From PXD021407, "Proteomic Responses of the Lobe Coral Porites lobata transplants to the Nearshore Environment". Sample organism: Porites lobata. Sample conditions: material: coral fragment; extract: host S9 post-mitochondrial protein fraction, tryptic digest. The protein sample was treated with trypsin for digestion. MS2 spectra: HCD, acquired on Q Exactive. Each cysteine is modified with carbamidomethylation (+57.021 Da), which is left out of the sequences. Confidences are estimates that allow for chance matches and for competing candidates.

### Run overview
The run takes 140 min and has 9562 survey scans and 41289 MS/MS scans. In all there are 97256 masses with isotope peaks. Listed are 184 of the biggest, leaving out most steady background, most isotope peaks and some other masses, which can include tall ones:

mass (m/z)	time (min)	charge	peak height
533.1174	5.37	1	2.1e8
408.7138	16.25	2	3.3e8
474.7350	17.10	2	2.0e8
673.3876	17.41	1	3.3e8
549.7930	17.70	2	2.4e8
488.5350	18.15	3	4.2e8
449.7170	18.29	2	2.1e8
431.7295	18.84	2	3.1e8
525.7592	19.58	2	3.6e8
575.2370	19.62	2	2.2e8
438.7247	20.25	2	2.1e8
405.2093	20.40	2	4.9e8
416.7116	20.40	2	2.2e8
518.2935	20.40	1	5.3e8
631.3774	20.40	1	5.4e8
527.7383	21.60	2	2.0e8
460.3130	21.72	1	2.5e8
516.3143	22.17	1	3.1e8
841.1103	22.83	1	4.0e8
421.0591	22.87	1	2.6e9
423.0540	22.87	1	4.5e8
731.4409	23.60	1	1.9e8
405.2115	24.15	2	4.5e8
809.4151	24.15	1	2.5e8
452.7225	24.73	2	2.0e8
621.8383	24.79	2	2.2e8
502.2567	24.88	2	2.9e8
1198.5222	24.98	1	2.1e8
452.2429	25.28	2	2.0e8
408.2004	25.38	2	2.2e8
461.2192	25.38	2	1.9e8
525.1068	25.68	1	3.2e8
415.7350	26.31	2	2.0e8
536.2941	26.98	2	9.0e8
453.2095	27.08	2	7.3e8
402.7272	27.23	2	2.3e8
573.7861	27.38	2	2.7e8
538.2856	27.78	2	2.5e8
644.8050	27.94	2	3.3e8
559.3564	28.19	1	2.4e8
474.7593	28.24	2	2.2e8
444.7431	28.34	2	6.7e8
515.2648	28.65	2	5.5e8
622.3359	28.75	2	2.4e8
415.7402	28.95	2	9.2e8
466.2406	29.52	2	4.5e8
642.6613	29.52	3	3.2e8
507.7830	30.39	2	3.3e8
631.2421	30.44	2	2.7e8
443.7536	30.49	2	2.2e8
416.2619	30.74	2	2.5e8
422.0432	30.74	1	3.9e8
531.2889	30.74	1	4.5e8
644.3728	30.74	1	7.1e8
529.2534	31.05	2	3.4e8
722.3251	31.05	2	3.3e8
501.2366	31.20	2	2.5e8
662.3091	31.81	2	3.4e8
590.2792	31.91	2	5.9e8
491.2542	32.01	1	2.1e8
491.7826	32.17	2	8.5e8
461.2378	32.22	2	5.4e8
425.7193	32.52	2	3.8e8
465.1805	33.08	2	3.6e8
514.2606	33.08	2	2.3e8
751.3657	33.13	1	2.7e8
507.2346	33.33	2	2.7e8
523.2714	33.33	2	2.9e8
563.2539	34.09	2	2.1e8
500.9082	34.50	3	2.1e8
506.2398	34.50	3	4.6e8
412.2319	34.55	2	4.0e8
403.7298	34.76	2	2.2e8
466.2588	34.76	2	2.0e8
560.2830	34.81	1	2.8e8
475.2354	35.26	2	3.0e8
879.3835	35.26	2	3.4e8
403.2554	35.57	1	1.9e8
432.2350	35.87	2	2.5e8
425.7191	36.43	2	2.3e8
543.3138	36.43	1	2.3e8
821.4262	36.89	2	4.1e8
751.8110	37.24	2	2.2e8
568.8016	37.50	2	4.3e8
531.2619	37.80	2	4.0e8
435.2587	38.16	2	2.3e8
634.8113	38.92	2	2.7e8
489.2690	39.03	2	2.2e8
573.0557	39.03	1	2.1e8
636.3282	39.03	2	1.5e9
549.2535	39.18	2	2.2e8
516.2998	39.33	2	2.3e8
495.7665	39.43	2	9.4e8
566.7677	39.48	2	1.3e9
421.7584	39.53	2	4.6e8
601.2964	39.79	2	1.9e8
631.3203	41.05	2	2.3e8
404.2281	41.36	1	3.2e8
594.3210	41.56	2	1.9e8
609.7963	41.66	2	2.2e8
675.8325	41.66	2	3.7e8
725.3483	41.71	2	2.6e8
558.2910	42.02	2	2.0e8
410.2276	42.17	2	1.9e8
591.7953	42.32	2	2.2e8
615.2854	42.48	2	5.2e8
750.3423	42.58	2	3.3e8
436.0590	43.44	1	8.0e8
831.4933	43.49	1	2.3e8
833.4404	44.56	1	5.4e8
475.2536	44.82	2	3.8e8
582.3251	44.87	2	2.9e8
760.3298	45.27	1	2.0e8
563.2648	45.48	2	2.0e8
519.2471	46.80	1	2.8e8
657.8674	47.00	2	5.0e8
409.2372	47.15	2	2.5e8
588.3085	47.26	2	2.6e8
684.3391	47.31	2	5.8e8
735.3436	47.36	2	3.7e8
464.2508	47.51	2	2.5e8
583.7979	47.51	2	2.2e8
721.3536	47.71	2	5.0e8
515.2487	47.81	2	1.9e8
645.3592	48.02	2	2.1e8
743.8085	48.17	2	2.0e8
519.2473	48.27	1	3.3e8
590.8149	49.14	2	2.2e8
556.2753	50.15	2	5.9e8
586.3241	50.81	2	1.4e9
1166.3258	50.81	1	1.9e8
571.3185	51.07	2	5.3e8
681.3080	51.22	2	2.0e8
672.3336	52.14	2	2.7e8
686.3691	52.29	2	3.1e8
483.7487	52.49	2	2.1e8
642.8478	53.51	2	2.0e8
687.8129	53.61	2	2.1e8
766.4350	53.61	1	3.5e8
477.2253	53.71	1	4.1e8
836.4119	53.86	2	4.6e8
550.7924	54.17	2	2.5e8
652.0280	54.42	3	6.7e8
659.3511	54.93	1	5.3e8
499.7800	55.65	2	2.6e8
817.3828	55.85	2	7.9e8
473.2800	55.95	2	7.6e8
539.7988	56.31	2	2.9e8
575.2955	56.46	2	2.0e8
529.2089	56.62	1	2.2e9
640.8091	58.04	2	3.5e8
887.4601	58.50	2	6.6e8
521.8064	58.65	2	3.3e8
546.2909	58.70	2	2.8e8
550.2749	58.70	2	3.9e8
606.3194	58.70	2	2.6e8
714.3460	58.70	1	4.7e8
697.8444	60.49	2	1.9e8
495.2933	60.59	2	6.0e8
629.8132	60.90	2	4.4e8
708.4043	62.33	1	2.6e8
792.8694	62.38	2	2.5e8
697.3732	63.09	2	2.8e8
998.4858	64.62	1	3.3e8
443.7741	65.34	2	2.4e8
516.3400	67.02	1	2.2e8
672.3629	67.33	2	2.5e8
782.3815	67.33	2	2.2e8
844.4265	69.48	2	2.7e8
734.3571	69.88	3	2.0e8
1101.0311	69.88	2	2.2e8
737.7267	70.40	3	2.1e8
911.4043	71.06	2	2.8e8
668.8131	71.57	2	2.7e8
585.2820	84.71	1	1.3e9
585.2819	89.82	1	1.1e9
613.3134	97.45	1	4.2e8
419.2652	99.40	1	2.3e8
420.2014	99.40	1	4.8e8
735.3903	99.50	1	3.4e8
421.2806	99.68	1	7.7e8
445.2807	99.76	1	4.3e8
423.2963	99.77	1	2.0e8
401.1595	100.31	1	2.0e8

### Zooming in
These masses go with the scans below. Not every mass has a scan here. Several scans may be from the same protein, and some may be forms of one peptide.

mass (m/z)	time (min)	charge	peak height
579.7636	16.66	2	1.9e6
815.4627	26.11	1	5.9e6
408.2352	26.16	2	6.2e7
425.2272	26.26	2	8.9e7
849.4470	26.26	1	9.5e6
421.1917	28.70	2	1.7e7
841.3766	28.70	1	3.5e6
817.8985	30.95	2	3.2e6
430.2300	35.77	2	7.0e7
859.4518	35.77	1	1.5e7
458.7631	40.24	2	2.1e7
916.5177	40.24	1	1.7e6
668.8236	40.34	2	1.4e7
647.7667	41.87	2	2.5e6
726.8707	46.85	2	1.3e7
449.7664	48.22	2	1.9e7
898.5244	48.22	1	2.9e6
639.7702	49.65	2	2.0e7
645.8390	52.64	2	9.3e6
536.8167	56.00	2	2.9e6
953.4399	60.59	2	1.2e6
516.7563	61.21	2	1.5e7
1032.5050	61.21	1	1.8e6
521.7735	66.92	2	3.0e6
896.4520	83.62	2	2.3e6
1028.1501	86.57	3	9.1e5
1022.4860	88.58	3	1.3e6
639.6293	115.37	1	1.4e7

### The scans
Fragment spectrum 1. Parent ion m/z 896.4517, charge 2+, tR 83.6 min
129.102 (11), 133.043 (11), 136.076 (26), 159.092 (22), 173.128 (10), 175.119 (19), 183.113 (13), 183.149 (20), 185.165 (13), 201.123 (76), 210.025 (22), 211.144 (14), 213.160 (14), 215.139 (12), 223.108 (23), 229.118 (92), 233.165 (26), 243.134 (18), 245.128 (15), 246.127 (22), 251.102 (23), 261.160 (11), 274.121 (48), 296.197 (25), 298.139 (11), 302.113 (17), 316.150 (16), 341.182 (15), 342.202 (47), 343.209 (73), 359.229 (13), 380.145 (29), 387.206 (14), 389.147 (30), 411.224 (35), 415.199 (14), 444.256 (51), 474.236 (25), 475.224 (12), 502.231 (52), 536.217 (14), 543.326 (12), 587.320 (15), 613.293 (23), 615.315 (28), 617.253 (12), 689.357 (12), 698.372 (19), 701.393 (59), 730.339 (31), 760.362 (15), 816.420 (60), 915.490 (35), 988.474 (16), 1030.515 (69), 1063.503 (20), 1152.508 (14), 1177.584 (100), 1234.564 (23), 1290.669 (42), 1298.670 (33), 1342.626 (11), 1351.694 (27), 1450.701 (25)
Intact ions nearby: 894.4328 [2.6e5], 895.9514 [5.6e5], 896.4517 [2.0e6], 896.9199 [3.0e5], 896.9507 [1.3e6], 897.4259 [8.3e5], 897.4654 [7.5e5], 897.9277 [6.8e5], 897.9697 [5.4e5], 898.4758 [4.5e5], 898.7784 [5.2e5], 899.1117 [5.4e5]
Fragment matches: 1177.584 is y11; 229.118 is b2; 201.123 is a2; 343.209 is y3; 1030.515 is y10; 816.420 is y8; 701.393 is y7; 502.231 is b4; 444.256 is y4; 274.121 is int(LC); 342.202 is b3; 1290.669 is y12; 915.490 is y9; 615.315 is b5; 233.165 is int(LF-28); 1450.701 is y13; 474.236 is a4; 246.127 is int(LC-28); 175.119 is y1; 587.320 is a5; 387.206 is int(ILC); 536.217 is int(CLFD); 543.326 is y5; 261.160 is int(LF); 133.043 is Imm-C(cam)
Peptide: DILCLFDVDGTVTPAR
P(correct): 0.99

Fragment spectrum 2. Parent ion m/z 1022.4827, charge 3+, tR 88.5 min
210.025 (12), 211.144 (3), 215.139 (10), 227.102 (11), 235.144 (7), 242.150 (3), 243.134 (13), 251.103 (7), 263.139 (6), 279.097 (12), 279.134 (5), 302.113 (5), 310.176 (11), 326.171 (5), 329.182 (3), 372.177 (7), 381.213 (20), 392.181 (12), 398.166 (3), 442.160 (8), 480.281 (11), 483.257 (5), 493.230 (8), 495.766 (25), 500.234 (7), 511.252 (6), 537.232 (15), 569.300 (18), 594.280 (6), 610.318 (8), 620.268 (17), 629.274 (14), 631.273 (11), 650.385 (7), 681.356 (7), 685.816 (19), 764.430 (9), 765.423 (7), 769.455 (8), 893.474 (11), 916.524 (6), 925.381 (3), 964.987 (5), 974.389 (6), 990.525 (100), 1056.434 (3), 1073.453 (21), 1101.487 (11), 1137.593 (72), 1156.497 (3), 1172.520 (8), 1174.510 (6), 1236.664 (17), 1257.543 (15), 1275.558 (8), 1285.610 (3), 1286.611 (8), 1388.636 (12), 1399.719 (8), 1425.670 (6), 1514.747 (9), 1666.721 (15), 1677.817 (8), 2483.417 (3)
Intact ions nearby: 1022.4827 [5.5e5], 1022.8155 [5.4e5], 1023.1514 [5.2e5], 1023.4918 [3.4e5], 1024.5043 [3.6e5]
Fragment matches: 990.525 is y9; 1137.593 is y10; 495.766 is y9(2+); 1073.453 is b10; 381.213 is y3; 569.300 is y10(2+); 1236.664 is y11; 1666.721 is b15; 1257.543 is b12-18; 243.134 is b2; 279.097 is int(YD); 392.181 is int(LYD); 1388.636 is b13; 227.102 is int(PE); 480.281 is y4; 893.474 is y8; 631.273 is b5; 310.176 is y2; 215.139 is a2; 764.430 is y7; 1514.747 is y13; 1399.719 is y12; 1275.558 is b12; 1677.817 is y14; 442.160 is int(YDY); 610.318 is y11-17(2+); 493.230 is int(TLYD); 235.144 is int(YV-28); 500.234 is b4; 251.103 is int(YD-28); 650.385 is y6; 372.177 is b3; 974.389 is b9; 1174.510 is b11; 263.139 is int(YV); 511.252 is int(PENGL); 1056.434 is b10-17; 398.166 is int(PENG); 1156.497 is b11-18
Peptide: LEEQMGGDNVTTLYDYVFPENGLVAYK
P(correct): 0.99

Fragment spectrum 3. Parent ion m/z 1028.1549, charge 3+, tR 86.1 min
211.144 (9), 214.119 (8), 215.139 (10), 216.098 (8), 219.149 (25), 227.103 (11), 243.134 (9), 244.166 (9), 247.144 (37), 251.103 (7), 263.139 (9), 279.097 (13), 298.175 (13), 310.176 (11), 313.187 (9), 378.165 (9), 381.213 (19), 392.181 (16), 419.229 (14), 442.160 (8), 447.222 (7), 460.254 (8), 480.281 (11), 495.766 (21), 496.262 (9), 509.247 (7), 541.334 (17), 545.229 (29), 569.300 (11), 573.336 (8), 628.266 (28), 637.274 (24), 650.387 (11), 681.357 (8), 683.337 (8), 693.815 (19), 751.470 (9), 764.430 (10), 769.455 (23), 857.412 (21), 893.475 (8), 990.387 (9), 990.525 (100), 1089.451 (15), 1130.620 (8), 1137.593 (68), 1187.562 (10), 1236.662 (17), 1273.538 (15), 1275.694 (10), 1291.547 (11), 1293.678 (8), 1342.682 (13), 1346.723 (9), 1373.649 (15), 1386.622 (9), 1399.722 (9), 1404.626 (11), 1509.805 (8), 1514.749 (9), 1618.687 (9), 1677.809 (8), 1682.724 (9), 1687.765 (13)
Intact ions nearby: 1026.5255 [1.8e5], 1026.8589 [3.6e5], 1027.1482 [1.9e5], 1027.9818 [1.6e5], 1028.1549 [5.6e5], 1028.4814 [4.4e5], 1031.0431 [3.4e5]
Fragment matches: 990.525 is y9; 1137.593 is y10; 247.144 is int(VF); 219.149 is int(VF-28); 495.766 is y9(2+); 381.213 is y3; 1236.662 is y11; 392.181 is int(LYD); 1089.451 is b10; 1273.538 is b12-18; 279.097 is int(YD); 227.103 is int(PE); 569.300 is y10(2+); 1404.626 is b13; 480.281 is y4; 1291.547 is b12; 650.387 is y6; 310.176 is y2; 215.139 is a2; 764.430 is y7; 1386.622 is b13-18; 1399.722 is y12; 243.134 is b2; 1682.724 is b15; 263.139 is int(YV); 378.165 is int(DYV); 990.387 is b9; 1514.749 is y13; 214.119 is int(NV); 1677.809 is y14; 442.160 is int(YDY); 893.475 is y8; 251.103 is int(YD-28)
Peptide: LEEQM[Oxidation]GGDNVTTLYDYVFPENGLVAYK picked at isotope +1
P(correct): 0.99

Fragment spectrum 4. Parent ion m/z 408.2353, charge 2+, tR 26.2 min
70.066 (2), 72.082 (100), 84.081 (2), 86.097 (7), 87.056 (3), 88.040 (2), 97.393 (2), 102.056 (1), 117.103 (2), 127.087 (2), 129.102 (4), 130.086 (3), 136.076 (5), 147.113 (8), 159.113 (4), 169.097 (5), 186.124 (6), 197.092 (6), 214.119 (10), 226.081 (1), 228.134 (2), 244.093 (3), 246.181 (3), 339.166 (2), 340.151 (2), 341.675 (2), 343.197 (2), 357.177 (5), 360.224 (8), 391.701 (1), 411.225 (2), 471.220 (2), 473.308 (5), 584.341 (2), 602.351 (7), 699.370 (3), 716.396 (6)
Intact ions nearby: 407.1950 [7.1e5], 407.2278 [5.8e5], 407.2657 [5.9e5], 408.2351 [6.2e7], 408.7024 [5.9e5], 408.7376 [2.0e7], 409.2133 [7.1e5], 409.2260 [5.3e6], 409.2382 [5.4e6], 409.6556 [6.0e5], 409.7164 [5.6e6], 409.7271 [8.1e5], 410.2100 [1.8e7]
Fragment matches: 72.082 is Imm-V; 214.119 is b2; 147.113 is y1; 360.224 is y3; 86.097 is Imm-L/I; 602.351 is y5; 186.124 is a2; 716.396 is y6; 197.092 is b2-17; 357.177 is int(NEI); 473.308 is y4; 129.102 is y1-18; 699.370 is y6-17; 244.093 is int(NE); 130.086 is y1-17; 246.181 is y2; 87.056 is Imm-N; 471.220 is int(NEIN); 228.134 is int(IN); 584.341 is y5-18; 84.081 is Imm-K-17; 343.197 is y3-17; 339.166 is int(NEI-18); 102.056 is Imm-E; 226.081 is int(NE-18)
Peptide: VNEINVK
P(correct): 0.98

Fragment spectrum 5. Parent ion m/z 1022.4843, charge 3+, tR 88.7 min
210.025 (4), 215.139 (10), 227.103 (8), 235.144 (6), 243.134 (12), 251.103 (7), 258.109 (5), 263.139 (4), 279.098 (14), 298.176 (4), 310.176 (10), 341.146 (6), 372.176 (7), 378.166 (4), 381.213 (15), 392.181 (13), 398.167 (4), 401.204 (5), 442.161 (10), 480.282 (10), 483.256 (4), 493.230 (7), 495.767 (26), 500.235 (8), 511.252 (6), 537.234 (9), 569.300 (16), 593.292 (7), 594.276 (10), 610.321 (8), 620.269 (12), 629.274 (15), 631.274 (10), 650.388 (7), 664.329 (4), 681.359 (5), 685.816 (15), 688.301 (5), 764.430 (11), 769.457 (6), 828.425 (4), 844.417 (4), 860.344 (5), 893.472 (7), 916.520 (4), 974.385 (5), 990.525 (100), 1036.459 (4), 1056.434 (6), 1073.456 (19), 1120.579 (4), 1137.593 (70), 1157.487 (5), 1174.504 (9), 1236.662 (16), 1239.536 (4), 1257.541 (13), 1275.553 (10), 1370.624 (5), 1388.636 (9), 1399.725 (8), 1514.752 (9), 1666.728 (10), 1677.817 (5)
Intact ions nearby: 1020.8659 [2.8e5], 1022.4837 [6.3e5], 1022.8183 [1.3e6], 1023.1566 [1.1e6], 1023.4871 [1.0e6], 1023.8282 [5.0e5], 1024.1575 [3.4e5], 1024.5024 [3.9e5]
Same precursor as scan 2 and at about the same time. The peaks in common include scan 2's y9, y9(2+), y10, y10(2+), y11, y12, y13 and y14.
Fragment matches: 990.525 is y9; 1137.593 is y10; 495.767 is y9(2+); 1073.456 is b10; 1236.662 is y11; 569.300 is y10(2+); 381.213 is y3; 279.098 is int(YD); 1257.541 is b12-18; 392.181 is int(LYD); 243.134 is b2; 764.430 is y7; 1275.553 is b12; 310.176 is y2; 215.139 is a2; 1666.728 is b15; 631.274 is b5; 480.282 is y4; 442.161 is int(YDY); 1388.636 is b13; 1174.504 is b11; 1514.752 is y13; 500.235 is b4; 610.321 is y11-17(2+); 1399.725 is y12; 227.103 is int(PE); 893.472 is y8; 650.388 is y6; 372.176 is b3; 493.230 is int(TLYD); 251.103 is int(YD-28); 341.146 is int(PEN); 235.144 is int(YV-28); 1056.434 is b10-17; 511.252 is int(PENGL); 1370.624 is b13-18; 1157.487 is b11-17; 860.344 is b8; 688.301 is b6; 1677.817 is y14; 258.109 is int(EQ); 974.385 is b9; 263.139 is int(YV); 378.166 is int(DYV); 398.167 is int(PENG)
Peptide: LEEQMGGDNVTTLYDYVFPENGLVAYK
P(correct): 0.99

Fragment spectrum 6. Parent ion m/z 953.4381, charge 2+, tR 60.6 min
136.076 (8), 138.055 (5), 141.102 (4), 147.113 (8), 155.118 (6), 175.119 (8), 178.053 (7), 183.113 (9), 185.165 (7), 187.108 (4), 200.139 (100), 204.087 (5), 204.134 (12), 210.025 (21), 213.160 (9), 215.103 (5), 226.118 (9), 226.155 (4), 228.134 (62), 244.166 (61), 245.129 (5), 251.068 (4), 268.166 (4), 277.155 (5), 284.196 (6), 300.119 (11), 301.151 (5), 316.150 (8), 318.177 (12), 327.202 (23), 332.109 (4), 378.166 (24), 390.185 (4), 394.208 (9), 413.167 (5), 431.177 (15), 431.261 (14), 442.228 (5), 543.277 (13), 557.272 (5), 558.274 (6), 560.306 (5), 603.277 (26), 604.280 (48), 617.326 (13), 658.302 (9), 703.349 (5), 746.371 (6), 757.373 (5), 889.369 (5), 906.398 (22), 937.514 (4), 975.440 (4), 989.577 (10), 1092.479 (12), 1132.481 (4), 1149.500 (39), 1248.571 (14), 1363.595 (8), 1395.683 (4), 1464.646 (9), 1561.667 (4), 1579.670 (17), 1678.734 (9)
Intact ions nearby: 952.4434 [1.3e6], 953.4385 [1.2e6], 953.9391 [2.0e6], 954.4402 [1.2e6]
Fragment matches: 200.139 is a2; 228.134 is b2; 1149.500 is y10; 327.202 is b3; 906.398 is y8; 1579.670 is y14; 431.177 is int(VDTD); 1248.571 is y11; 431.261 is y4; 617.326 is y6; 543.277 is b5; 318.177 is y3; 1092.479 is y9; 204.134 is y2; 1678.734 is y15; 1464.646 is y13; 213.160 is int(IV); 658.302 is b6; 147.113 is y1; 1363.595 is y12; 316.150 is int(VDT); 185.165 is int(IV-28); 746.371 is y7; 442.228 is b4; 889.369 is y8-17; 215.103 is int(VD); 757.373 is b7; 301.151 is y3-17; 560.306 is y5; 187.108 is y2-17; 332.109 is int(DTD); 1132.481 is y10-17; 1561.667 is y14-18
Peptide: NIVDTDVGWCEGELNGK
P(correct): 0.99

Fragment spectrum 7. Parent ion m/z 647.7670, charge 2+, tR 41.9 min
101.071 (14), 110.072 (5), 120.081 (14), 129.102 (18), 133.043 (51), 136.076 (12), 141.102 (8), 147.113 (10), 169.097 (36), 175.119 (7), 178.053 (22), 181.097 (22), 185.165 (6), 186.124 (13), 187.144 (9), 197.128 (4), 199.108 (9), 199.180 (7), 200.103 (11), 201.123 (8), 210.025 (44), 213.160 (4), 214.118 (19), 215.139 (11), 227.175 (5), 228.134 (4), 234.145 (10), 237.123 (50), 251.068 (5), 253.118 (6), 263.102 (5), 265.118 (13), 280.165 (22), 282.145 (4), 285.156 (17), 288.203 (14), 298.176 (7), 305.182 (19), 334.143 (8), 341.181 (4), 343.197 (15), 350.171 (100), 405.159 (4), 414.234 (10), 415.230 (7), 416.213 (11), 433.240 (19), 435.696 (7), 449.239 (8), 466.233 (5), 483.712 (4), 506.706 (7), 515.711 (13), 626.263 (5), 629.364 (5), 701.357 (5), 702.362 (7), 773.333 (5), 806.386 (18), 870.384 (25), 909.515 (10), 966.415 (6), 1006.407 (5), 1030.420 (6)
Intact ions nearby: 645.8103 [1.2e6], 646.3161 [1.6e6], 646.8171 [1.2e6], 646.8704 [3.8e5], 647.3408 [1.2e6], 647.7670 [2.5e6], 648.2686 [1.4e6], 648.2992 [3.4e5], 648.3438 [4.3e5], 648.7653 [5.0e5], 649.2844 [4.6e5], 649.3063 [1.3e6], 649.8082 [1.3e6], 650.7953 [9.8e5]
Fragment matches: 133.043 is Imm-C(cam); 237.123 is a2; 870.384 is y7; 806.386 is y7-64; 129.102 is y1-18; 120.081 is Imm-F; 265.118 is b2; 515.711 is y8(2+); 136.076 is Imm-Y; 147.113 is y1; 201.123 is y2-17; 435.696 is y7(2+); 506.706 is y8-18(2+); 966.415 is y8-64; 1030.420 is y8; 466.233 is y4; 626.263 is y5; 773.333 is y6; 483.712 is y8-64(2+); 405.159 is int(CPF)
Peptide: TYCPFCTM[Oxidation]AK
P(correct): 0.99

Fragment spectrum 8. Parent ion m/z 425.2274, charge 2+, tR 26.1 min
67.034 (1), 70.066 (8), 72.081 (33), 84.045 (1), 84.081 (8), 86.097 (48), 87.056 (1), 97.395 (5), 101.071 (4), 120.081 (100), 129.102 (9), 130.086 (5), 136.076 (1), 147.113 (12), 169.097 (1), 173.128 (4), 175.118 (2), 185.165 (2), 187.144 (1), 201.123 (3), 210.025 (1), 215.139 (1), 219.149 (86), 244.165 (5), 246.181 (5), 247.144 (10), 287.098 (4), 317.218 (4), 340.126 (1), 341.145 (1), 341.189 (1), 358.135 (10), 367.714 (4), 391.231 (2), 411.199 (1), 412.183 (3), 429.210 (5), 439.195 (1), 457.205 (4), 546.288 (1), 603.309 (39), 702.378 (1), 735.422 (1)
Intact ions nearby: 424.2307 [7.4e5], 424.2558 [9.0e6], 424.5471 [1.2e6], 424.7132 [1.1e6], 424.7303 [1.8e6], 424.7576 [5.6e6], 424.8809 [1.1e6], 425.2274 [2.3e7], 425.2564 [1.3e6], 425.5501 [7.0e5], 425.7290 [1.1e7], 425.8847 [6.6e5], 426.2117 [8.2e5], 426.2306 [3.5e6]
Fragment matches: 120.081 is Imm-F; 219.149 is a2; 603.309 is y7; 72.081 is Imm-V; 147.113 is y1; 247.144 is b2; 129.102 is y1-18; 84.081 is Imm-K-17; 246.181 is y2; 130.086 is y1-17; 287.098 is int(GGGD); 317.218 is y3; 702.378 is y8; 546.288 is y6
Peptide: FVGGGDAVK
P(correct): 0.99

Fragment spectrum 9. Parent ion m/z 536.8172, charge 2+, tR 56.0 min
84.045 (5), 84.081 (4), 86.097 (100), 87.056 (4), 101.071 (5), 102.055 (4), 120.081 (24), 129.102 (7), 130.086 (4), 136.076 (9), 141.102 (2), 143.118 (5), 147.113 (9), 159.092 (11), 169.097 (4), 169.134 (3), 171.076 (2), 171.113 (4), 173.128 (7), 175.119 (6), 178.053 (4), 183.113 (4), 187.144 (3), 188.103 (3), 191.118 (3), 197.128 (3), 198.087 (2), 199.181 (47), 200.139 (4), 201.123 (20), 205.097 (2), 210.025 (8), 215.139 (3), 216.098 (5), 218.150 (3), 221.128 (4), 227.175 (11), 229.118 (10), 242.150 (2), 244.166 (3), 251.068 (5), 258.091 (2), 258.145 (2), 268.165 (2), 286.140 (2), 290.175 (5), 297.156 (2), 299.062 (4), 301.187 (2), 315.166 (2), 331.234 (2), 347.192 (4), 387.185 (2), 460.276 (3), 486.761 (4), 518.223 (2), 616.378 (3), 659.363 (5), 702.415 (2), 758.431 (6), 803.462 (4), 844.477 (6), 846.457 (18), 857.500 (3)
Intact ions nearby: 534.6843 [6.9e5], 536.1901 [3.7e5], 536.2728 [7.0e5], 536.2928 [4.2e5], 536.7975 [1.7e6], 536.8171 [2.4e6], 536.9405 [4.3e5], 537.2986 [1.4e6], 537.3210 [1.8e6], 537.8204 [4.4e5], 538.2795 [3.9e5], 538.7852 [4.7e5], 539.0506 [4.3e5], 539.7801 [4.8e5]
Fragment matches: 86.097 is Imm-L/I; 199.181 is a2; 201.123 is int(IS); 846.457 is y8; 227.175 is b2; 229.118 is int(DI); 147.113 is y1; 173.128 is int(IS-28); 129.102 is y1-18; 84.045 is Imm-E-18; 84.081 is Imm-K-17; 130.086 is y1-17; 183.113 is int(IS-18); 347.192 is y3; 102.055 is Imm-E; 460.276 is y4; 258.145 is y2-18; 387.185 is int(ISAD)
Peptide: LISADILAEK
P(correct): 0.45
Not ruled out: none of these - 0.55

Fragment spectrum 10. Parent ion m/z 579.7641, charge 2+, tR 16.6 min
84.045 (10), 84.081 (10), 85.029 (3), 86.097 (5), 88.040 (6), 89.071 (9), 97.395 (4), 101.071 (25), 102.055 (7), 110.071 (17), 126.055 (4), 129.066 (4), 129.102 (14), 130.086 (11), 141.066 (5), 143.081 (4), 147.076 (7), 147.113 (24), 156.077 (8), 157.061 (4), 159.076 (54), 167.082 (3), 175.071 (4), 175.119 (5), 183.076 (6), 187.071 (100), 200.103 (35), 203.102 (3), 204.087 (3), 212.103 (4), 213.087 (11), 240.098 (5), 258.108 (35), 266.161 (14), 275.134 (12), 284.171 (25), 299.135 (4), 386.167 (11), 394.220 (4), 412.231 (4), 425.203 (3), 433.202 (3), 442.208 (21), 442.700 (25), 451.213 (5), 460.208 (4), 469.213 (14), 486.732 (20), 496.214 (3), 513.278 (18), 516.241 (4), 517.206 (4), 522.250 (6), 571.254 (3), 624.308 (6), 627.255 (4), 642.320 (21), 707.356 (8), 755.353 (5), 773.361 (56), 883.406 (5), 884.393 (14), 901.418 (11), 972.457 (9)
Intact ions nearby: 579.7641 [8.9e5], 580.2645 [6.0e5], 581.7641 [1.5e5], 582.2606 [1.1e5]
Fragment matches: 187.071 is b2; 773.361 is y6; 159.076 is a2; 200.103 is int(AQ); 258.108 is b3; 284.171 is y2; 101.071 is Imm-Q; 442.700 is y7-17(2+); 147.113 is y1; 642.320 is y5; 442.208 is y7-18(2+); 486.732 is y8(2+); 513.278 is y4; 110.071 is Imm-H; 266.161 is y2-18; 129.102 is y1-18; 884.393 is y7-17; 130.086 is y1-17; 386.167 is b4; 901.418 is y7; 84.081 is Imm-K-17; 84.045 is Imm-E-18; 972.457 is y8; 102.055 is Imm-E; 522.250 is y9(2+); 624.308 is y5-18; 88.040 is a1; 240.098 is b3-18; 755.353 is y6-18; 883.406 is y7-18; 451.213 is y7(2+); 412.231 is y3; 143.081 is int(AA); 517.206 is b5; 394.220 is y3-18; 571.254 is prec-17(2+); 496.214 is int(ETQH)
Peptide: DAAQMETQHK
P(correct): 0.99

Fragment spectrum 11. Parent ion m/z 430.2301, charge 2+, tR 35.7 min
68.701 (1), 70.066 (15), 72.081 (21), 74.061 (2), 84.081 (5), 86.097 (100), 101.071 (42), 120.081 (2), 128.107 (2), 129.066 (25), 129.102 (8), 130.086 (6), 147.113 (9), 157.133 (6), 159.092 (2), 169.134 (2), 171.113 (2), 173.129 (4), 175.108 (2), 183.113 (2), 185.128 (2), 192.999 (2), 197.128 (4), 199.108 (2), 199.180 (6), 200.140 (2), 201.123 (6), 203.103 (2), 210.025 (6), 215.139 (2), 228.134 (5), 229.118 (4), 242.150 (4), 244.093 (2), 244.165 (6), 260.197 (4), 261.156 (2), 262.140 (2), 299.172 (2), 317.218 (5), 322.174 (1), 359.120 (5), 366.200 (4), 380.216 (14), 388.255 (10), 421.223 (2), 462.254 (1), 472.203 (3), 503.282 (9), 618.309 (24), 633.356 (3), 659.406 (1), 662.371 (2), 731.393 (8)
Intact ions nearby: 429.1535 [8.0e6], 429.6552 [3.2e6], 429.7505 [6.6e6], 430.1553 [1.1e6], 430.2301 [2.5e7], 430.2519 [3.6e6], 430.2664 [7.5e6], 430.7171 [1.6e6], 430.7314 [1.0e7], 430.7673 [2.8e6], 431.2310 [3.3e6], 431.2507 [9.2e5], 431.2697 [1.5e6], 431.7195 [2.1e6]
Fragment matches: 86.097 is Imm-L/I; 101.071 is a2; 129.066 is b2; 618.309 is y6; 388.255 is y4; 147.113 is y1; 503.282 is y5; 129.102 is y1-18; 731.393 is y7; 201.123 is int(LD-28); 157.133 is int(AL-28); 130.086 is y1-17; 359.120 is int(DDAG); 317.218 is y3; 84.081 is Imm-K-17; 229.118 is int(LD); 366.200 is y7(2+); 242.150 is b3; 260.197 is y2; 472.203 is b5; 244.093 is int(DAG); 185.128 is int(AL); 171.113 is int(GL); 421.223 is prec-18(2+)
Peptide: GALDDAGLK
P(correct): 0.99

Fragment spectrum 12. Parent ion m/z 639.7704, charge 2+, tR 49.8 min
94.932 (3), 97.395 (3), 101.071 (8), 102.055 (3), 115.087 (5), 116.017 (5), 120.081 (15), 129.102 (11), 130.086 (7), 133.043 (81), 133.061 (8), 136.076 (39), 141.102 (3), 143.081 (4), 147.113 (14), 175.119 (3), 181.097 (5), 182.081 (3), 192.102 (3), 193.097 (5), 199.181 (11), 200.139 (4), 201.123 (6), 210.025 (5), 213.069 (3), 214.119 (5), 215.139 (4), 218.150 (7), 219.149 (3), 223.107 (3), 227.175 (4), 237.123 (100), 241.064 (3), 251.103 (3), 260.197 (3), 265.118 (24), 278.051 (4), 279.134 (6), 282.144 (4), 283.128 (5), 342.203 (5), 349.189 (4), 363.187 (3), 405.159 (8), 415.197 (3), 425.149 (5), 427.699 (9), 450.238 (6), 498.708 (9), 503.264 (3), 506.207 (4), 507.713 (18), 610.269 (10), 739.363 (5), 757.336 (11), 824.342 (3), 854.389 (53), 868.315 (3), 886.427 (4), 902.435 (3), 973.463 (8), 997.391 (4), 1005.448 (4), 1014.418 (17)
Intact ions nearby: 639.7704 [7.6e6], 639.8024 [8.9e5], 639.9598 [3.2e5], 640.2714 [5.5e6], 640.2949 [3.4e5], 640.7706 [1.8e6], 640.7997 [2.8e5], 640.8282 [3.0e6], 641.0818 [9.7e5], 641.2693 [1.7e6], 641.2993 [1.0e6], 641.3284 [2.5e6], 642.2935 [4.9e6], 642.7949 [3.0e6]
Relative to scan 7, this peptide measures about 15.99 Da lighter. The peaks in common include that scan's b2 and y1. Shifted by that mass, divided by the ion's charge: scan 7's y4 to 450.238, y5 to 610.269, y6 to 757.336, y7 to 854.389, y7(2+) to 427.699.
Fragment matches: 237.123 is a2; 133.043 is Imm-C(cam); 854.389 is y7; 136.076 is Imm-Y; 265.118 is b2; 507.713 is y8(2+); 1014.418 is y8; 120.081 is Imm-F; 147.113 is y1; 757.336 is y6; 129.102 is y1-18; 610.269 is y5; 498.708 is y8-18(2+); 427.699 is y7(2+); 405.159 is int(CPF); 218.150 is y2; 130.086 is y1-17; 450.238 is y4; 201.123 is y2-17; 425.149 is b3; 349.189 is y3; 506.207 is int(PFCT); 997.391 is y8-17; 200.139 is y2-18
Peptide: TYCPFCTMAK
P(correct): 0.99

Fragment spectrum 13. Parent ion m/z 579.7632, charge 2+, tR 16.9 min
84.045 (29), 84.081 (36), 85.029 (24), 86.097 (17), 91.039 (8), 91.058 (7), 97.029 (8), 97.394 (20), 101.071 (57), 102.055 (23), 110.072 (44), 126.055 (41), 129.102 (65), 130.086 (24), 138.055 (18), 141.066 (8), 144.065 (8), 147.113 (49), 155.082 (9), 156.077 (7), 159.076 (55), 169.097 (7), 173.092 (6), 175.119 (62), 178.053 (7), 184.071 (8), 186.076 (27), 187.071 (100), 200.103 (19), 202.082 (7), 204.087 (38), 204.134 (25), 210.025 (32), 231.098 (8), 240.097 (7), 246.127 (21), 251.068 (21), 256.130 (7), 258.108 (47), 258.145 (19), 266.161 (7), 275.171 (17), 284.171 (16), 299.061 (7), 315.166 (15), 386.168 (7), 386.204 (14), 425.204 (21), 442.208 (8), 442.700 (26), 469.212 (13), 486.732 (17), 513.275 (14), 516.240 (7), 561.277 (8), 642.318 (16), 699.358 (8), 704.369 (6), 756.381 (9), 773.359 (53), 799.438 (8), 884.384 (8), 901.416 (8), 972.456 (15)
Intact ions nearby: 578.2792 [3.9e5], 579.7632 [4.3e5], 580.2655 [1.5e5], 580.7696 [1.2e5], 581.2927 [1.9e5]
Same precursor as scan 10 and at about the same time. Recurring here: that scan's y1, y2, y4, y5, y6, y7, y8 and y8(2+).
Fragment matches: 187.071 is b2; 129.102 is y1-18; 101.071 is Imm-Q; 159.076 is a2; 773.359 is y6; 147.113 is y1; 258.108 is b3; 110.072 is Imm-H; 84.081 is Imm-K-17; 84.045 is Imm-E-18; 442.700 is y7-17(2+); 130.086 is y1-17; 102.055 is Imm-E; 486.732 is y8(2+); 642.318 is y5; 284.171 is y2; 972.456 is y8; 513.275 is y4; 884.384 is y7-17; 901.416 is y7; 442.208 is y7-18(2+); 266.161 is y2-18; 240.097 is b3-18; 386.168 is b4
Peptide: DAAQMETQHK
P(correct): 0.99

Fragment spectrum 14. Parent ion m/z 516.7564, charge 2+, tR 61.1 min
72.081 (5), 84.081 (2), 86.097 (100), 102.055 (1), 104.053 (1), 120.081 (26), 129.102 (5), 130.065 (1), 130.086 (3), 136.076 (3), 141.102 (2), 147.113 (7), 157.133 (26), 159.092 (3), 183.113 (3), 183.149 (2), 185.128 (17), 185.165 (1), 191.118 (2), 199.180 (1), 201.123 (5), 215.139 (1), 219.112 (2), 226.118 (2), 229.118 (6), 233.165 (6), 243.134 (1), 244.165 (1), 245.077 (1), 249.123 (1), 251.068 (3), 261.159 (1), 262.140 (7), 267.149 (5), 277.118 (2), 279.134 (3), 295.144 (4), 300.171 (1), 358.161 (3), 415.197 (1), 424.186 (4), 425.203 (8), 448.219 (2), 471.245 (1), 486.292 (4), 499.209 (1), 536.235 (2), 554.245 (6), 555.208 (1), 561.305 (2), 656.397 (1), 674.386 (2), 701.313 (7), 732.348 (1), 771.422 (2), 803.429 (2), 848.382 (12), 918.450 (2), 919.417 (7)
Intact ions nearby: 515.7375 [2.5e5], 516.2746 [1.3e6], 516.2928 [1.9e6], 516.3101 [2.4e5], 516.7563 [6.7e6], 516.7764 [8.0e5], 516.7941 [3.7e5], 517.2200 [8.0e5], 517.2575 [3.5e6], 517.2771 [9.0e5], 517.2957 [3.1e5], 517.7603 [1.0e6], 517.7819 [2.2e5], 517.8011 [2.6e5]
Fragment matches: 86.097 is Imm-L/I; 157.133 is a2; 120.081 is Imm-F; 185.128 is b2; 848.382 is y6; 425.203 is y3; 147.113 is y1; 262.140 is y2; 701.313 is y5; 919.417 is y7; 554.245 is y4; 267.149 is int(FF-28); 129.102 is y1-18; 295.144 is int(FF); 424.186 is int(FFE); 130.086 is y1-17; 136.076 is Imm-Y; 277.118 is int(FE); 84.081 is Imm-K-17; 536.235 is y4-18; 191.118 is int(AF-28); 219.112 is int(AF); 249.123 is int(FE-28); 102.055 is Imm-E; 555.208 is int(FEYD)
Peptide: IAFFEYDK
P(correct): 0.99
Likely co-fragmented peptide: LDELLWDK/2 at m/z 516.27, with 229.118 is b2; 358.161 is b3; 448.219 is y3; 471.245 is b4; 561.305 is y4; 674.386 is y5; 803.429 is y6

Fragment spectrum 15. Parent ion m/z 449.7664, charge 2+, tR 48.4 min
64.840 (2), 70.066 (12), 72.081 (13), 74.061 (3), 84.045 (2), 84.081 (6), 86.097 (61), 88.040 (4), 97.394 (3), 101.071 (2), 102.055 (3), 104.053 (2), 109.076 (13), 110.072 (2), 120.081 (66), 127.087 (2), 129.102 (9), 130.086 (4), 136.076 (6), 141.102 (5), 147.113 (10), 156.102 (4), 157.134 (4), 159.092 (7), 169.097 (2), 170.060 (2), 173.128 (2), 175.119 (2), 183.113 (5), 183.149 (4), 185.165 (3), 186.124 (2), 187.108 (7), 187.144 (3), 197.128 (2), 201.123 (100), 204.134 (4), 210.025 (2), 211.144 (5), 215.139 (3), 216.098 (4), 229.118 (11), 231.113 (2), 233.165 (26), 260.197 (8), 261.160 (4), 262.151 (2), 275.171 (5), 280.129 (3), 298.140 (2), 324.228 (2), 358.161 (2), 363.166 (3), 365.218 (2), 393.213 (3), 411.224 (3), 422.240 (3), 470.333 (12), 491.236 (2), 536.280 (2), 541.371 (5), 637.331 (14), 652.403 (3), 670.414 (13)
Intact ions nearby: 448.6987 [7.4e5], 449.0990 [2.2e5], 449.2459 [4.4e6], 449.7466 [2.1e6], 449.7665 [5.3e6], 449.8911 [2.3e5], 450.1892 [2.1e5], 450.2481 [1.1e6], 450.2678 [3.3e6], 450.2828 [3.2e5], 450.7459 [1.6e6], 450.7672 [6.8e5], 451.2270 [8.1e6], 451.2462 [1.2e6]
Fragment matches: 201.123 is a2; 86.097 is Imm-L/I; 670.414 is y6; 70.066 is Imm-P; 470.333 is y4; 229.118 is b2; 147.113 is y1; 129.102 is y1-18; 260.197 is y2; 84.081 is Imm-K-17; 141.102 is int(AP-28); 211.144 is int(PI); 541.371 is y5; 183.149 is int(PI-28); 88.040 is a1; 130.086 is y1-17; 652.403 is y6-18; 411.224 is int(IEAP); 102.055 is Imm-E; 280.129 is int(EAP-18); 298.140 is int(EAP); 84.045 is Imm-E-18; 169.097 is int(AP); 358.161 is b3; 324.228 is int(PII)
Peptide: DIEAPIIK
P(correct): 0.98
Likely co-fragmented peptide: FLTNFAGK/2 at m/z 449.25, with 204.134 is y2; 261.160 is b2; 275.171 is y3; 422.240 is y4; 536.280 is y5; 637.331 is y6

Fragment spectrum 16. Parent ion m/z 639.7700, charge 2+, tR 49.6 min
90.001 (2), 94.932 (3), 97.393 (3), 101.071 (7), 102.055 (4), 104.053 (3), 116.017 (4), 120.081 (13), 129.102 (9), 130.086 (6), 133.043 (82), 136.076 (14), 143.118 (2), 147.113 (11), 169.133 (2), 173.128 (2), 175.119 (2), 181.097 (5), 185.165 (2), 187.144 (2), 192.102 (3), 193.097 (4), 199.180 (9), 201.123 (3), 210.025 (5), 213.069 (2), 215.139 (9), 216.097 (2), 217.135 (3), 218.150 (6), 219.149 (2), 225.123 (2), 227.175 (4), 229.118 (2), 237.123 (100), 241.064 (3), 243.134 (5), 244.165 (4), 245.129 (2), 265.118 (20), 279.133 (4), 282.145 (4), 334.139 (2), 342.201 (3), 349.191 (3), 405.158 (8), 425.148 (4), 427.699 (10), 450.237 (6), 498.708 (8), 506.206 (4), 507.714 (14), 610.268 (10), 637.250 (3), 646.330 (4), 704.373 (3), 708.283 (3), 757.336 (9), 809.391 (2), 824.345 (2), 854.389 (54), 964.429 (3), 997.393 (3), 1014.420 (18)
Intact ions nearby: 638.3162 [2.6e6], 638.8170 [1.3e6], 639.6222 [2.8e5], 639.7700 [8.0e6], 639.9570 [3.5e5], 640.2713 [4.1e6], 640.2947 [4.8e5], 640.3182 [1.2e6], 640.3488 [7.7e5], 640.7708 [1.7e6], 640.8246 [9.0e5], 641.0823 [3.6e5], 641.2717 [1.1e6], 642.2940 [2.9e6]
The same precursor as scan 12 and at about the same time. Recurring here: scan 12's y3, y4, y5, y6, y7, y7(2+), y8 and y8(2+).
Fragment matches: 237.123 is a2; 133.043 is Imm-C(cam); 854.389 is y7; 265.118 is b2; 1014.420 is y8; 136.076 is Imm-Y; 507.714 is y8(2+); 120.081 is Imm-F; 147.113 is y1; 427.699 is y7(2+); 610.268 is y5; 129.102 is y1-18; 757.336 is y6; 498.708 is y8-18(2+); 405.158 is int(CPF); 450.237 is y4; 130.086 is y1-17; 218.150 is y2; 425.148 is b3; 506.206 is int(PFCT); 637.250 is int(PFCTM); 201.123 is y2-17; 349.191 is y3; 217.135 is int(PF-28); 997.393 is y8-17; 104.053 is Imm-M; 708.283 is int(PFCTMA); 245.129 is int(PF)
Peptide: TYCPFCTMAK
P(correct): 0.99

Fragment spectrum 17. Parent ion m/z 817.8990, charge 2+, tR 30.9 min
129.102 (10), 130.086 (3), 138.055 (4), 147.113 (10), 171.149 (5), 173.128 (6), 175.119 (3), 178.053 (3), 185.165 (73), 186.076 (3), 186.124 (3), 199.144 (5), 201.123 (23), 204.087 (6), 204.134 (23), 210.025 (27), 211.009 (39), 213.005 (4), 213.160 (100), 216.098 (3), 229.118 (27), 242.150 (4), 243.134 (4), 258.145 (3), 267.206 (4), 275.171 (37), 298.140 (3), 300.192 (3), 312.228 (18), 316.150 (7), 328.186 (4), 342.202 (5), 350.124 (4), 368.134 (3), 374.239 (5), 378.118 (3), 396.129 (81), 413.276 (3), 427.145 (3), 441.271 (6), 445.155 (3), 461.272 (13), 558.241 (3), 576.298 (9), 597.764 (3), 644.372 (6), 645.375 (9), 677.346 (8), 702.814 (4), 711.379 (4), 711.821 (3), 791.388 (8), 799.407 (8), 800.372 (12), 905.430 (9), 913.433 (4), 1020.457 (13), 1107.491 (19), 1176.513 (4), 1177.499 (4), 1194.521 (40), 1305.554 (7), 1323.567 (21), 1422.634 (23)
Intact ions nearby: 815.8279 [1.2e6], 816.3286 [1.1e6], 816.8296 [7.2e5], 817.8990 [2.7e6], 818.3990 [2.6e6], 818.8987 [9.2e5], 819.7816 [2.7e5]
Fragment matches: 213.160 is b2; 185.165 is a2; 1194.521 is y12; 275.171 is y3; 229.118 is int(VE); 204.134 is y2; 201.123 is int(VE-28); 1422.634 is y14; 1323.567 is y13; 1107.491 is y11; 312.228 is b3; 1020.457 is y10; 461.272 is y5; 147.113 is y1; 129.102 is y1-18; 905.430 is y9; 576.298 is y6; 791.388 is y8; 677.346 is y7; 1305.554 is y13-18; 316.150 is int(VES); 441.271 is b4; 199.144 is int(VV); 374.239 is y4; 171.149 is int(VV-28); 328.186 is int(VVE); 702.814 is y14-18(2+); 1177.499 is y12-17; 1176.513 is y12-18; 130.086 is y1-17; 186.124 is y2-18; 597.764 is y12(2+); 298.140 is int(VES-18); 258.145 is y3-17; 711.821 is y14(2+); 216.098 is int(NT); 413.276 is a4
Peptide: IVVESSDNNTDSVAGK
P(correct): 0.99

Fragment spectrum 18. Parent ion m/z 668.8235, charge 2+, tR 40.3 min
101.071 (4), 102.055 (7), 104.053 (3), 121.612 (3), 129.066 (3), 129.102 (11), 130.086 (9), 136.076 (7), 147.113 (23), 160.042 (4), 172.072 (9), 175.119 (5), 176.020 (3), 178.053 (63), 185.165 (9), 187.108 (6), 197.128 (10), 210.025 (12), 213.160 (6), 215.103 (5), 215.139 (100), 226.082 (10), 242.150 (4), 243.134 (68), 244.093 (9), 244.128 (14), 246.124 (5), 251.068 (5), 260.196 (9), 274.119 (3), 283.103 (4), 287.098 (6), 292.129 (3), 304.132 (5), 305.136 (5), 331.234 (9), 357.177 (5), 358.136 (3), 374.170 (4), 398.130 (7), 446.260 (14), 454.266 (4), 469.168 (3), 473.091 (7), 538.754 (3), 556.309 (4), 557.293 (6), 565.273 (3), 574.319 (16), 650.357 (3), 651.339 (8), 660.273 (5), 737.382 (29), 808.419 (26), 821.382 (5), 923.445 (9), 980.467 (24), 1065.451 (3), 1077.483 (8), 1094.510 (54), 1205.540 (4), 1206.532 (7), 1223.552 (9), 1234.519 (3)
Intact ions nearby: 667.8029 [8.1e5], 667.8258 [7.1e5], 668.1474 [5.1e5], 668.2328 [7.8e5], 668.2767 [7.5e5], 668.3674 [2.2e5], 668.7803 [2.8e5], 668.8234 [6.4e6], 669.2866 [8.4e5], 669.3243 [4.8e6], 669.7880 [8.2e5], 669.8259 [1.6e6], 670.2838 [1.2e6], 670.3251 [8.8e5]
Fragment matches: 215.139 is a2; 243.134 is b2; 1094.510 is y10; 737.382 is y6; 808.419 is y7; 980.467 is y9; 147.113 is y1; 574.319 is y5; 446.260 is y4; 129.102 is y1-18; 226.082 is int(EN-18); 1223.552 is y11; 923.445 is y8; 130.086 is y1-17; 172.072 is int(NG); 244.093 is int(EN); 260.196 is y2; 331.234 is y3; 1077.483 is y10-17; 102.055 is Imm-E; 136.076 is Imm-Y; 1206.532 is y11-17; 287.098 is int(NGD); 557.293 is y5-17; 357.177 is b3; 101.071 is Imm-Q; 1205.540 is y11-18; 556.309 is y5-18; 538.754 is y10-18(2+); 358.136 is int(NGDA); 292.129 is int(YQ)
Peptide: IENGDAYQDALK
P(correct): 0.99

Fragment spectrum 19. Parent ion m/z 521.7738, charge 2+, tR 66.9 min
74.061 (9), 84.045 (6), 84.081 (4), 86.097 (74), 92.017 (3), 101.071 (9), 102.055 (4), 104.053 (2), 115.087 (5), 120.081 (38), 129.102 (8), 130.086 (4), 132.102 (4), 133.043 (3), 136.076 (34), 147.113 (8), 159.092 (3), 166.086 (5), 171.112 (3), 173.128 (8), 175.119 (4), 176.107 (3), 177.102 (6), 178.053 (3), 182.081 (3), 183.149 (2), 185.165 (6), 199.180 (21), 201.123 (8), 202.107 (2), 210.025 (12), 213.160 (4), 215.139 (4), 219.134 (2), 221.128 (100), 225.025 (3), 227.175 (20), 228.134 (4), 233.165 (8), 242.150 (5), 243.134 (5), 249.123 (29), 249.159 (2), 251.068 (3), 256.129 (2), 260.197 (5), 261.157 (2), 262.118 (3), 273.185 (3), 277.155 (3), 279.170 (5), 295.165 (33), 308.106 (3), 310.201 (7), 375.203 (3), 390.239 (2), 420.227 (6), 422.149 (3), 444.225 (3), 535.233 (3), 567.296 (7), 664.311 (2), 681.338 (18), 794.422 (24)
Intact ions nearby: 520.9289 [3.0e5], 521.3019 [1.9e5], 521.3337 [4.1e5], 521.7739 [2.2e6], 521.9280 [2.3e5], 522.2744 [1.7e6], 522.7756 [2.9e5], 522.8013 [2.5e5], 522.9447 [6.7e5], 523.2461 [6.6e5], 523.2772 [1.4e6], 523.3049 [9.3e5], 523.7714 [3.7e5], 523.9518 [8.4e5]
Fragment matches: 221.128 is a2; 86.097 is Imm-L/I; 120.081 is Imm-F; 249.123 is b2; 794.422 is y6; 681.338 is y5; 74.061 is a1; 129.102 is y1-18; 233.165 is int(FI-28); 147.113 is y1; 567.296 is y4; 420.227 is y3; 260.197 is y2; 84.081 is Imm-K-17; 130.086 is y1-17; 228.134 is int(IN); 422.149 is int(NFC); 133.043 is Imm-C(cam); 535.233 is int(INFC); 262.118 is int(NF); 375.203 is int(FIN); 308.106 is int(FC); 664.311 is y5-17; 261.157 is int(FI)
Peptide: TFINFCLK
P(correct): 0.99

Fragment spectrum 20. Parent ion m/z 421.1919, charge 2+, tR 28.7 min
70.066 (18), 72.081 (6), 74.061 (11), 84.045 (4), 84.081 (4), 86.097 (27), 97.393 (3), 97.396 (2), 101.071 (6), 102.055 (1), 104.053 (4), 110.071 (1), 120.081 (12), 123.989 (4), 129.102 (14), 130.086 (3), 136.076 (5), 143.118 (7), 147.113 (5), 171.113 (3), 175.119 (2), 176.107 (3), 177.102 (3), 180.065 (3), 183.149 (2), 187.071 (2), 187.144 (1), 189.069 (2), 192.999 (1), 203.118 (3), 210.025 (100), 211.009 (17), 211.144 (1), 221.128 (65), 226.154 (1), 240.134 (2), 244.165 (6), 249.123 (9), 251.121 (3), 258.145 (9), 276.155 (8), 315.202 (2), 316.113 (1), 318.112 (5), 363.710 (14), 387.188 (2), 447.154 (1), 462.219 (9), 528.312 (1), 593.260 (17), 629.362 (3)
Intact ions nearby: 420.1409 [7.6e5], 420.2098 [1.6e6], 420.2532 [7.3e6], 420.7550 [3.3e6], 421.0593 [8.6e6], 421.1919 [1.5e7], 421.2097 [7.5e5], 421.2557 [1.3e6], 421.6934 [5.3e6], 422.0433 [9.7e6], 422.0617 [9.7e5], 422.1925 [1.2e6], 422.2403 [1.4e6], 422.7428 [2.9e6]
Fragment matches: 221.128 is a2; 593.260 is y5; 129.102 is y1-18; 120.081 is Imm-F; 74.061 is a1; 258.145 is y2-18; 249.123 is b2; 462.219 is y4; 276.155 is y2; 147.113 is y1; 318.112 is int(MGE); 104.053 is Imm-M; 84.081 is Imm-K-17; 84.045 is Imm-E-18; 130.086 is y1-17; 387.188 is y3-18; 316.113 is int(GEE); 447.154 is int(MGEE); 102.055 is Imm-E
Peptide: TFMGEEK
P(correct): 0.98

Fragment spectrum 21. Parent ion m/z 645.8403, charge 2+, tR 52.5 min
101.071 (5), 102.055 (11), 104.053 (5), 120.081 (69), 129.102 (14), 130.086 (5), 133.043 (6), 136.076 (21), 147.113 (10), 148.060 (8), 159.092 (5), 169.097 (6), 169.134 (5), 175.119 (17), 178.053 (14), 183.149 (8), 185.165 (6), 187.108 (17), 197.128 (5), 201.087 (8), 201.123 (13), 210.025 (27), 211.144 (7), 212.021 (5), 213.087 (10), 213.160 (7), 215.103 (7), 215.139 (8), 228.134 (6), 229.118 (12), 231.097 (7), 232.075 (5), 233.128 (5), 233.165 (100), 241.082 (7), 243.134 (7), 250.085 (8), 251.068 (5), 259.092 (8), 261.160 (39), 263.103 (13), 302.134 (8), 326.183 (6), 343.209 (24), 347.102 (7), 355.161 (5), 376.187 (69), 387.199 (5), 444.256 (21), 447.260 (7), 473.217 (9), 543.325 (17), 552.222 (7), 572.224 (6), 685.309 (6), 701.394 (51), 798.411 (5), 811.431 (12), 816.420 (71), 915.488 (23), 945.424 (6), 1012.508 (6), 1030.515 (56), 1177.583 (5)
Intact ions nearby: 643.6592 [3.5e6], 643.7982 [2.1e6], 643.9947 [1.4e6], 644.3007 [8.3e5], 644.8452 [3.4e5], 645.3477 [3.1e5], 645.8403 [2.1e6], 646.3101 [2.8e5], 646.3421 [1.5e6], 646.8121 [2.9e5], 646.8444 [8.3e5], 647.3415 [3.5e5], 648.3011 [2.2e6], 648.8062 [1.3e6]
Against scan 1, the neutral mass is about 501.22 Da lighter. Shared peaks include scan 1's y3, y4, y5, y7, y8, y9, y10 and y11.
Fragment matches: 233.165 is a2; 816.420 is y8; 376.187 is b3; 120.081 is Imm-F; 1030.515 is y10; 701.394 is y7; 261.160 is b2; 343.209 is y3; 915.488 is y9; 444.256 is y4; 175.119 is y1; 543.325 is y5; 187.108 is int(DV-28); 263.103 is int(FD); 201.123 is int(TV); 215.103 is int(DV); 326.183 is y3-17; 1012.508 is y10-18; 169.097 is int(PA); 798.411 is y8-18; 1177.583 is y11
Peptide: LFDVDGTVTPAR
P(correct): 0.99

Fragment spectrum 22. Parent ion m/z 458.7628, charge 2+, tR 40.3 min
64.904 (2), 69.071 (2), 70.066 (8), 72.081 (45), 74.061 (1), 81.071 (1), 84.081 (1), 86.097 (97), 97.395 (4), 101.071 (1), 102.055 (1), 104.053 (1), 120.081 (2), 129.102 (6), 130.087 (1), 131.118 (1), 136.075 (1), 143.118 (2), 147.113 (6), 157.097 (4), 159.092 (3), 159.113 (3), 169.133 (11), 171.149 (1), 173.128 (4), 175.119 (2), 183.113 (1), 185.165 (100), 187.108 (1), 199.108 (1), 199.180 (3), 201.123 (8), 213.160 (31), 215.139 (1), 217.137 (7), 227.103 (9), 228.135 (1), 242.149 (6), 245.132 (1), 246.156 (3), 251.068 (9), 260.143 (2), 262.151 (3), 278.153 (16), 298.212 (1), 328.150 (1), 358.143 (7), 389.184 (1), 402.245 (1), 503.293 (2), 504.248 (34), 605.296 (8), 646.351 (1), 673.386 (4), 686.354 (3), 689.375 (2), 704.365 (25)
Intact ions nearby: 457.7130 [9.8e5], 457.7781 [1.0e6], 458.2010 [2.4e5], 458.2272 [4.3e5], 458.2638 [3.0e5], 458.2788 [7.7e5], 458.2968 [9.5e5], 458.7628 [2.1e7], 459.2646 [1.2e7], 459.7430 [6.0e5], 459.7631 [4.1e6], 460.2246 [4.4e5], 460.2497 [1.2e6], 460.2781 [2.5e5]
Fragment matches: 185.165 is a2; 86.097 is Imm-L/I; 72.081 is Imm-V; 504.248 is y4; 213.160 is b2; 704.365 is y6; 278.153 is y2; 227.103 is int(PE); 605.296 is y5; 201.123 is int(VT); 70.066 is Imm-P; 358.143 is int(PEM); 129.102 is y1-18; 147.113 is y1; 173.128 is int(VT-28); 686.354 is y6-18; 260.143 is y2-18; 74.061 is Imm-T; 84.081 is Imm-K-17; 328.150 is int(TPE); 104.053 is Imm-M; 199.108 is int(TP); 130.087 is y1-17; 183.113 is int(VT-18); 389.184 is y3-18; 102.055 is Imm-E
Peptide: LVVTPEMK
P(correct): 0.99

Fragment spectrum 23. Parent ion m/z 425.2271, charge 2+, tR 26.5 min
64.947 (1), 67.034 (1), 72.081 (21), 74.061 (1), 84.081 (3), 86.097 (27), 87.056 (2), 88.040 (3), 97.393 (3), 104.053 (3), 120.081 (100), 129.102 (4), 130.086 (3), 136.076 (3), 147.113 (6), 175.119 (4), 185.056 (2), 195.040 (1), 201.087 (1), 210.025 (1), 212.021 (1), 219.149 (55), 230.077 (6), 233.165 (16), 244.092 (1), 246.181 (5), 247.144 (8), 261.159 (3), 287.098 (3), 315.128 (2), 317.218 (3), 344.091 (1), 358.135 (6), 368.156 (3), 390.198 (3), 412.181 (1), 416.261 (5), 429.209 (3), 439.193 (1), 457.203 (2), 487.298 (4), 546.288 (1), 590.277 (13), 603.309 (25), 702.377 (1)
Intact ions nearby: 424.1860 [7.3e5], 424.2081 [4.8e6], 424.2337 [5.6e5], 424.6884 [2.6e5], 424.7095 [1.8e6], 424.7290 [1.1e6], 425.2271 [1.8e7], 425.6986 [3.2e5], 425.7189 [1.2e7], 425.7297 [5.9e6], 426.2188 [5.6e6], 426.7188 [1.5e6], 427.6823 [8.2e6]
The same precursor as scan 8 and at about the same time. Recurring here: that scan's b2, y1, y2, y3, y6, y7 and y8.
Fragment matches: 120.081 is Imm-F; 219.149 is a2; 603.309 is y7; 72.081 is Imm-V; 247.144 is b2; 147.113 is y1; 230.077 is int(GGD); 246.181 is y2; 129.102 is y1-18; 84.081 is Imm-K-17; 287.098 is int(GGGD); 317.218 is y3; 88.040 is Imm-D; 130.086 is y1-17; 702.377 is y8; 244.092 is int(GDA); 546.288 is y6
Peptide: FVGGGDAVK
P(correct): 0.99

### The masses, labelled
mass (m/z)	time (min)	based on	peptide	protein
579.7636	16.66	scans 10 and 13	DAAQMETQHK	SH3 domain-containing protein (A0ABN8MQS1)
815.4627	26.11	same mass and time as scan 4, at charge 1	VNEINVK	Glutaredoxin domain-containing protein (A0ABN8QMB7)
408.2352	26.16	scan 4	VNEINVK	Glutaredoxin domain-containing protein (A0ABN8QMB7)
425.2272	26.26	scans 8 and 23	FVGGGDAVK	Glutaredoxin domain-containing protein (A0ABN8QMB7)
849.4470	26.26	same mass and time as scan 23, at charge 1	FVGGGDAVK	Glutaredoxin domain-containing protein (A0ABN8QMB7)
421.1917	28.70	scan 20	TFMGEEK	Phosphomannomutase (A0ABN8MZT4)
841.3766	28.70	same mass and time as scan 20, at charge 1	TFMGEEK	Phosphomannomutase (A0ABN8MZT4)
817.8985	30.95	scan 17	IVVESSDNNTDSVAGK	SH3 domain-containing protein (A0ABN8MQS1)
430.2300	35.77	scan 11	GALDDAGLK	Glutaredoxin domain-containing protein (A0ABN8QMB7)
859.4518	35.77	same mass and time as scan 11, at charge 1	GALDDAGLK	Glutaredoxin domain-containing protein (A0ABN8QMB7)
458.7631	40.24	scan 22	LVVTPEMK	Phosphomannomutase (A0ABN8MZT4)
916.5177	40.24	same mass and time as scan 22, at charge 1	LVVTPEMK	Phosphomannomutase (A0ABN8MZT4)
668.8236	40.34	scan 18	IENGDAYQDALK	Glutaredoxin domain-containing protein (A0ABN8QMB7)
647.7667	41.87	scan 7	TYCPFCTM[Oxidation]AK	Glutaredoxin domain-containing protein (A0ABN8QMB7)
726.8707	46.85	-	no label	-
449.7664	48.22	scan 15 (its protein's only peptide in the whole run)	DIEAPIIK	HYR domain-containing protein (A0ABN8Q965) (rests on one peptide)
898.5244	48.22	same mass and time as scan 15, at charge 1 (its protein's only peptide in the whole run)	DIEAPIIK	HYR domain-containing protein (A0ABN8Q965) (rests on one peptide)
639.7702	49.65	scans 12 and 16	TYCPFCTMAK	Glutaredoxin domain-containing protein (A0ABN8QMB7)
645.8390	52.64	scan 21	LFDVDGTVTPAR	Phosphomannomutase (A0ABN8MZT4)
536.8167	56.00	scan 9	LISADILAEK (only a guess)	SH3 domain-containing protein (A0ABN8MQS1), if the peptide is right
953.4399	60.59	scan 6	NIVDTDVGWCEGELNGK	SH3 domain-containing protein (A0ABN8MQS1)
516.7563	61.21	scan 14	IAFFEYDK	Phosphomannomutase (A0ABN8MZT4)
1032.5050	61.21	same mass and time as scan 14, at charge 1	IAFFEYDK	Phosphomannomutase (A0ABN8MZT4)
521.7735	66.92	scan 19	TFINFCLK	Phosphomannomutase (A0ABN8MZT4)
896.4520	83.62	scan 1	DILCLFDVDGTVTPAR	Phosphomannomutase (A0ABN8MZT4)
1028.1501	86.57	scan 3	LEEQM[Oxidation]GGDNVTTLYDYVFPENGLVAYK picked at isotope +1	Phosphomannomutase (A0ABN8MZT4)
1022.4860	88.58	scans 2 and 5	LEEQMGGDNVTTLYDYVFPENGLVAYK	Phosphomannomutase (A0ABN8MZT4)
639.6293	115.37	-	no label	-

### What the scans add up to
- Scans 1, 2, 3, 5, 14, 19, 20, 21 and 22: 7 peptides of Phosphomannomutase (PLOB_00035665, A0ABN8MZT4). These scans cover residues 42-65, 88-114, 126-132, 135-142 and 179-186 of its 285 residues.
- Scans 4, 7, 8, 11, 12, 16, 18 and 23: 5 peptides of Glutaredoxin domain-containing protein (PLOB_00006825, A0ABN8QMB7). These scans cover residues 4-10, 22-40, 50-61 and 78-86 of its 104 residues.
- Scans 6, 10, 13 and 17: 3 peptides of SH3 domain-containing protein (PLOB_00000538, A0ABN8MQS1). These scans cover residues 29-45, 57-72 and 130-139 of its 700 residues. Scan 9 may belong here too.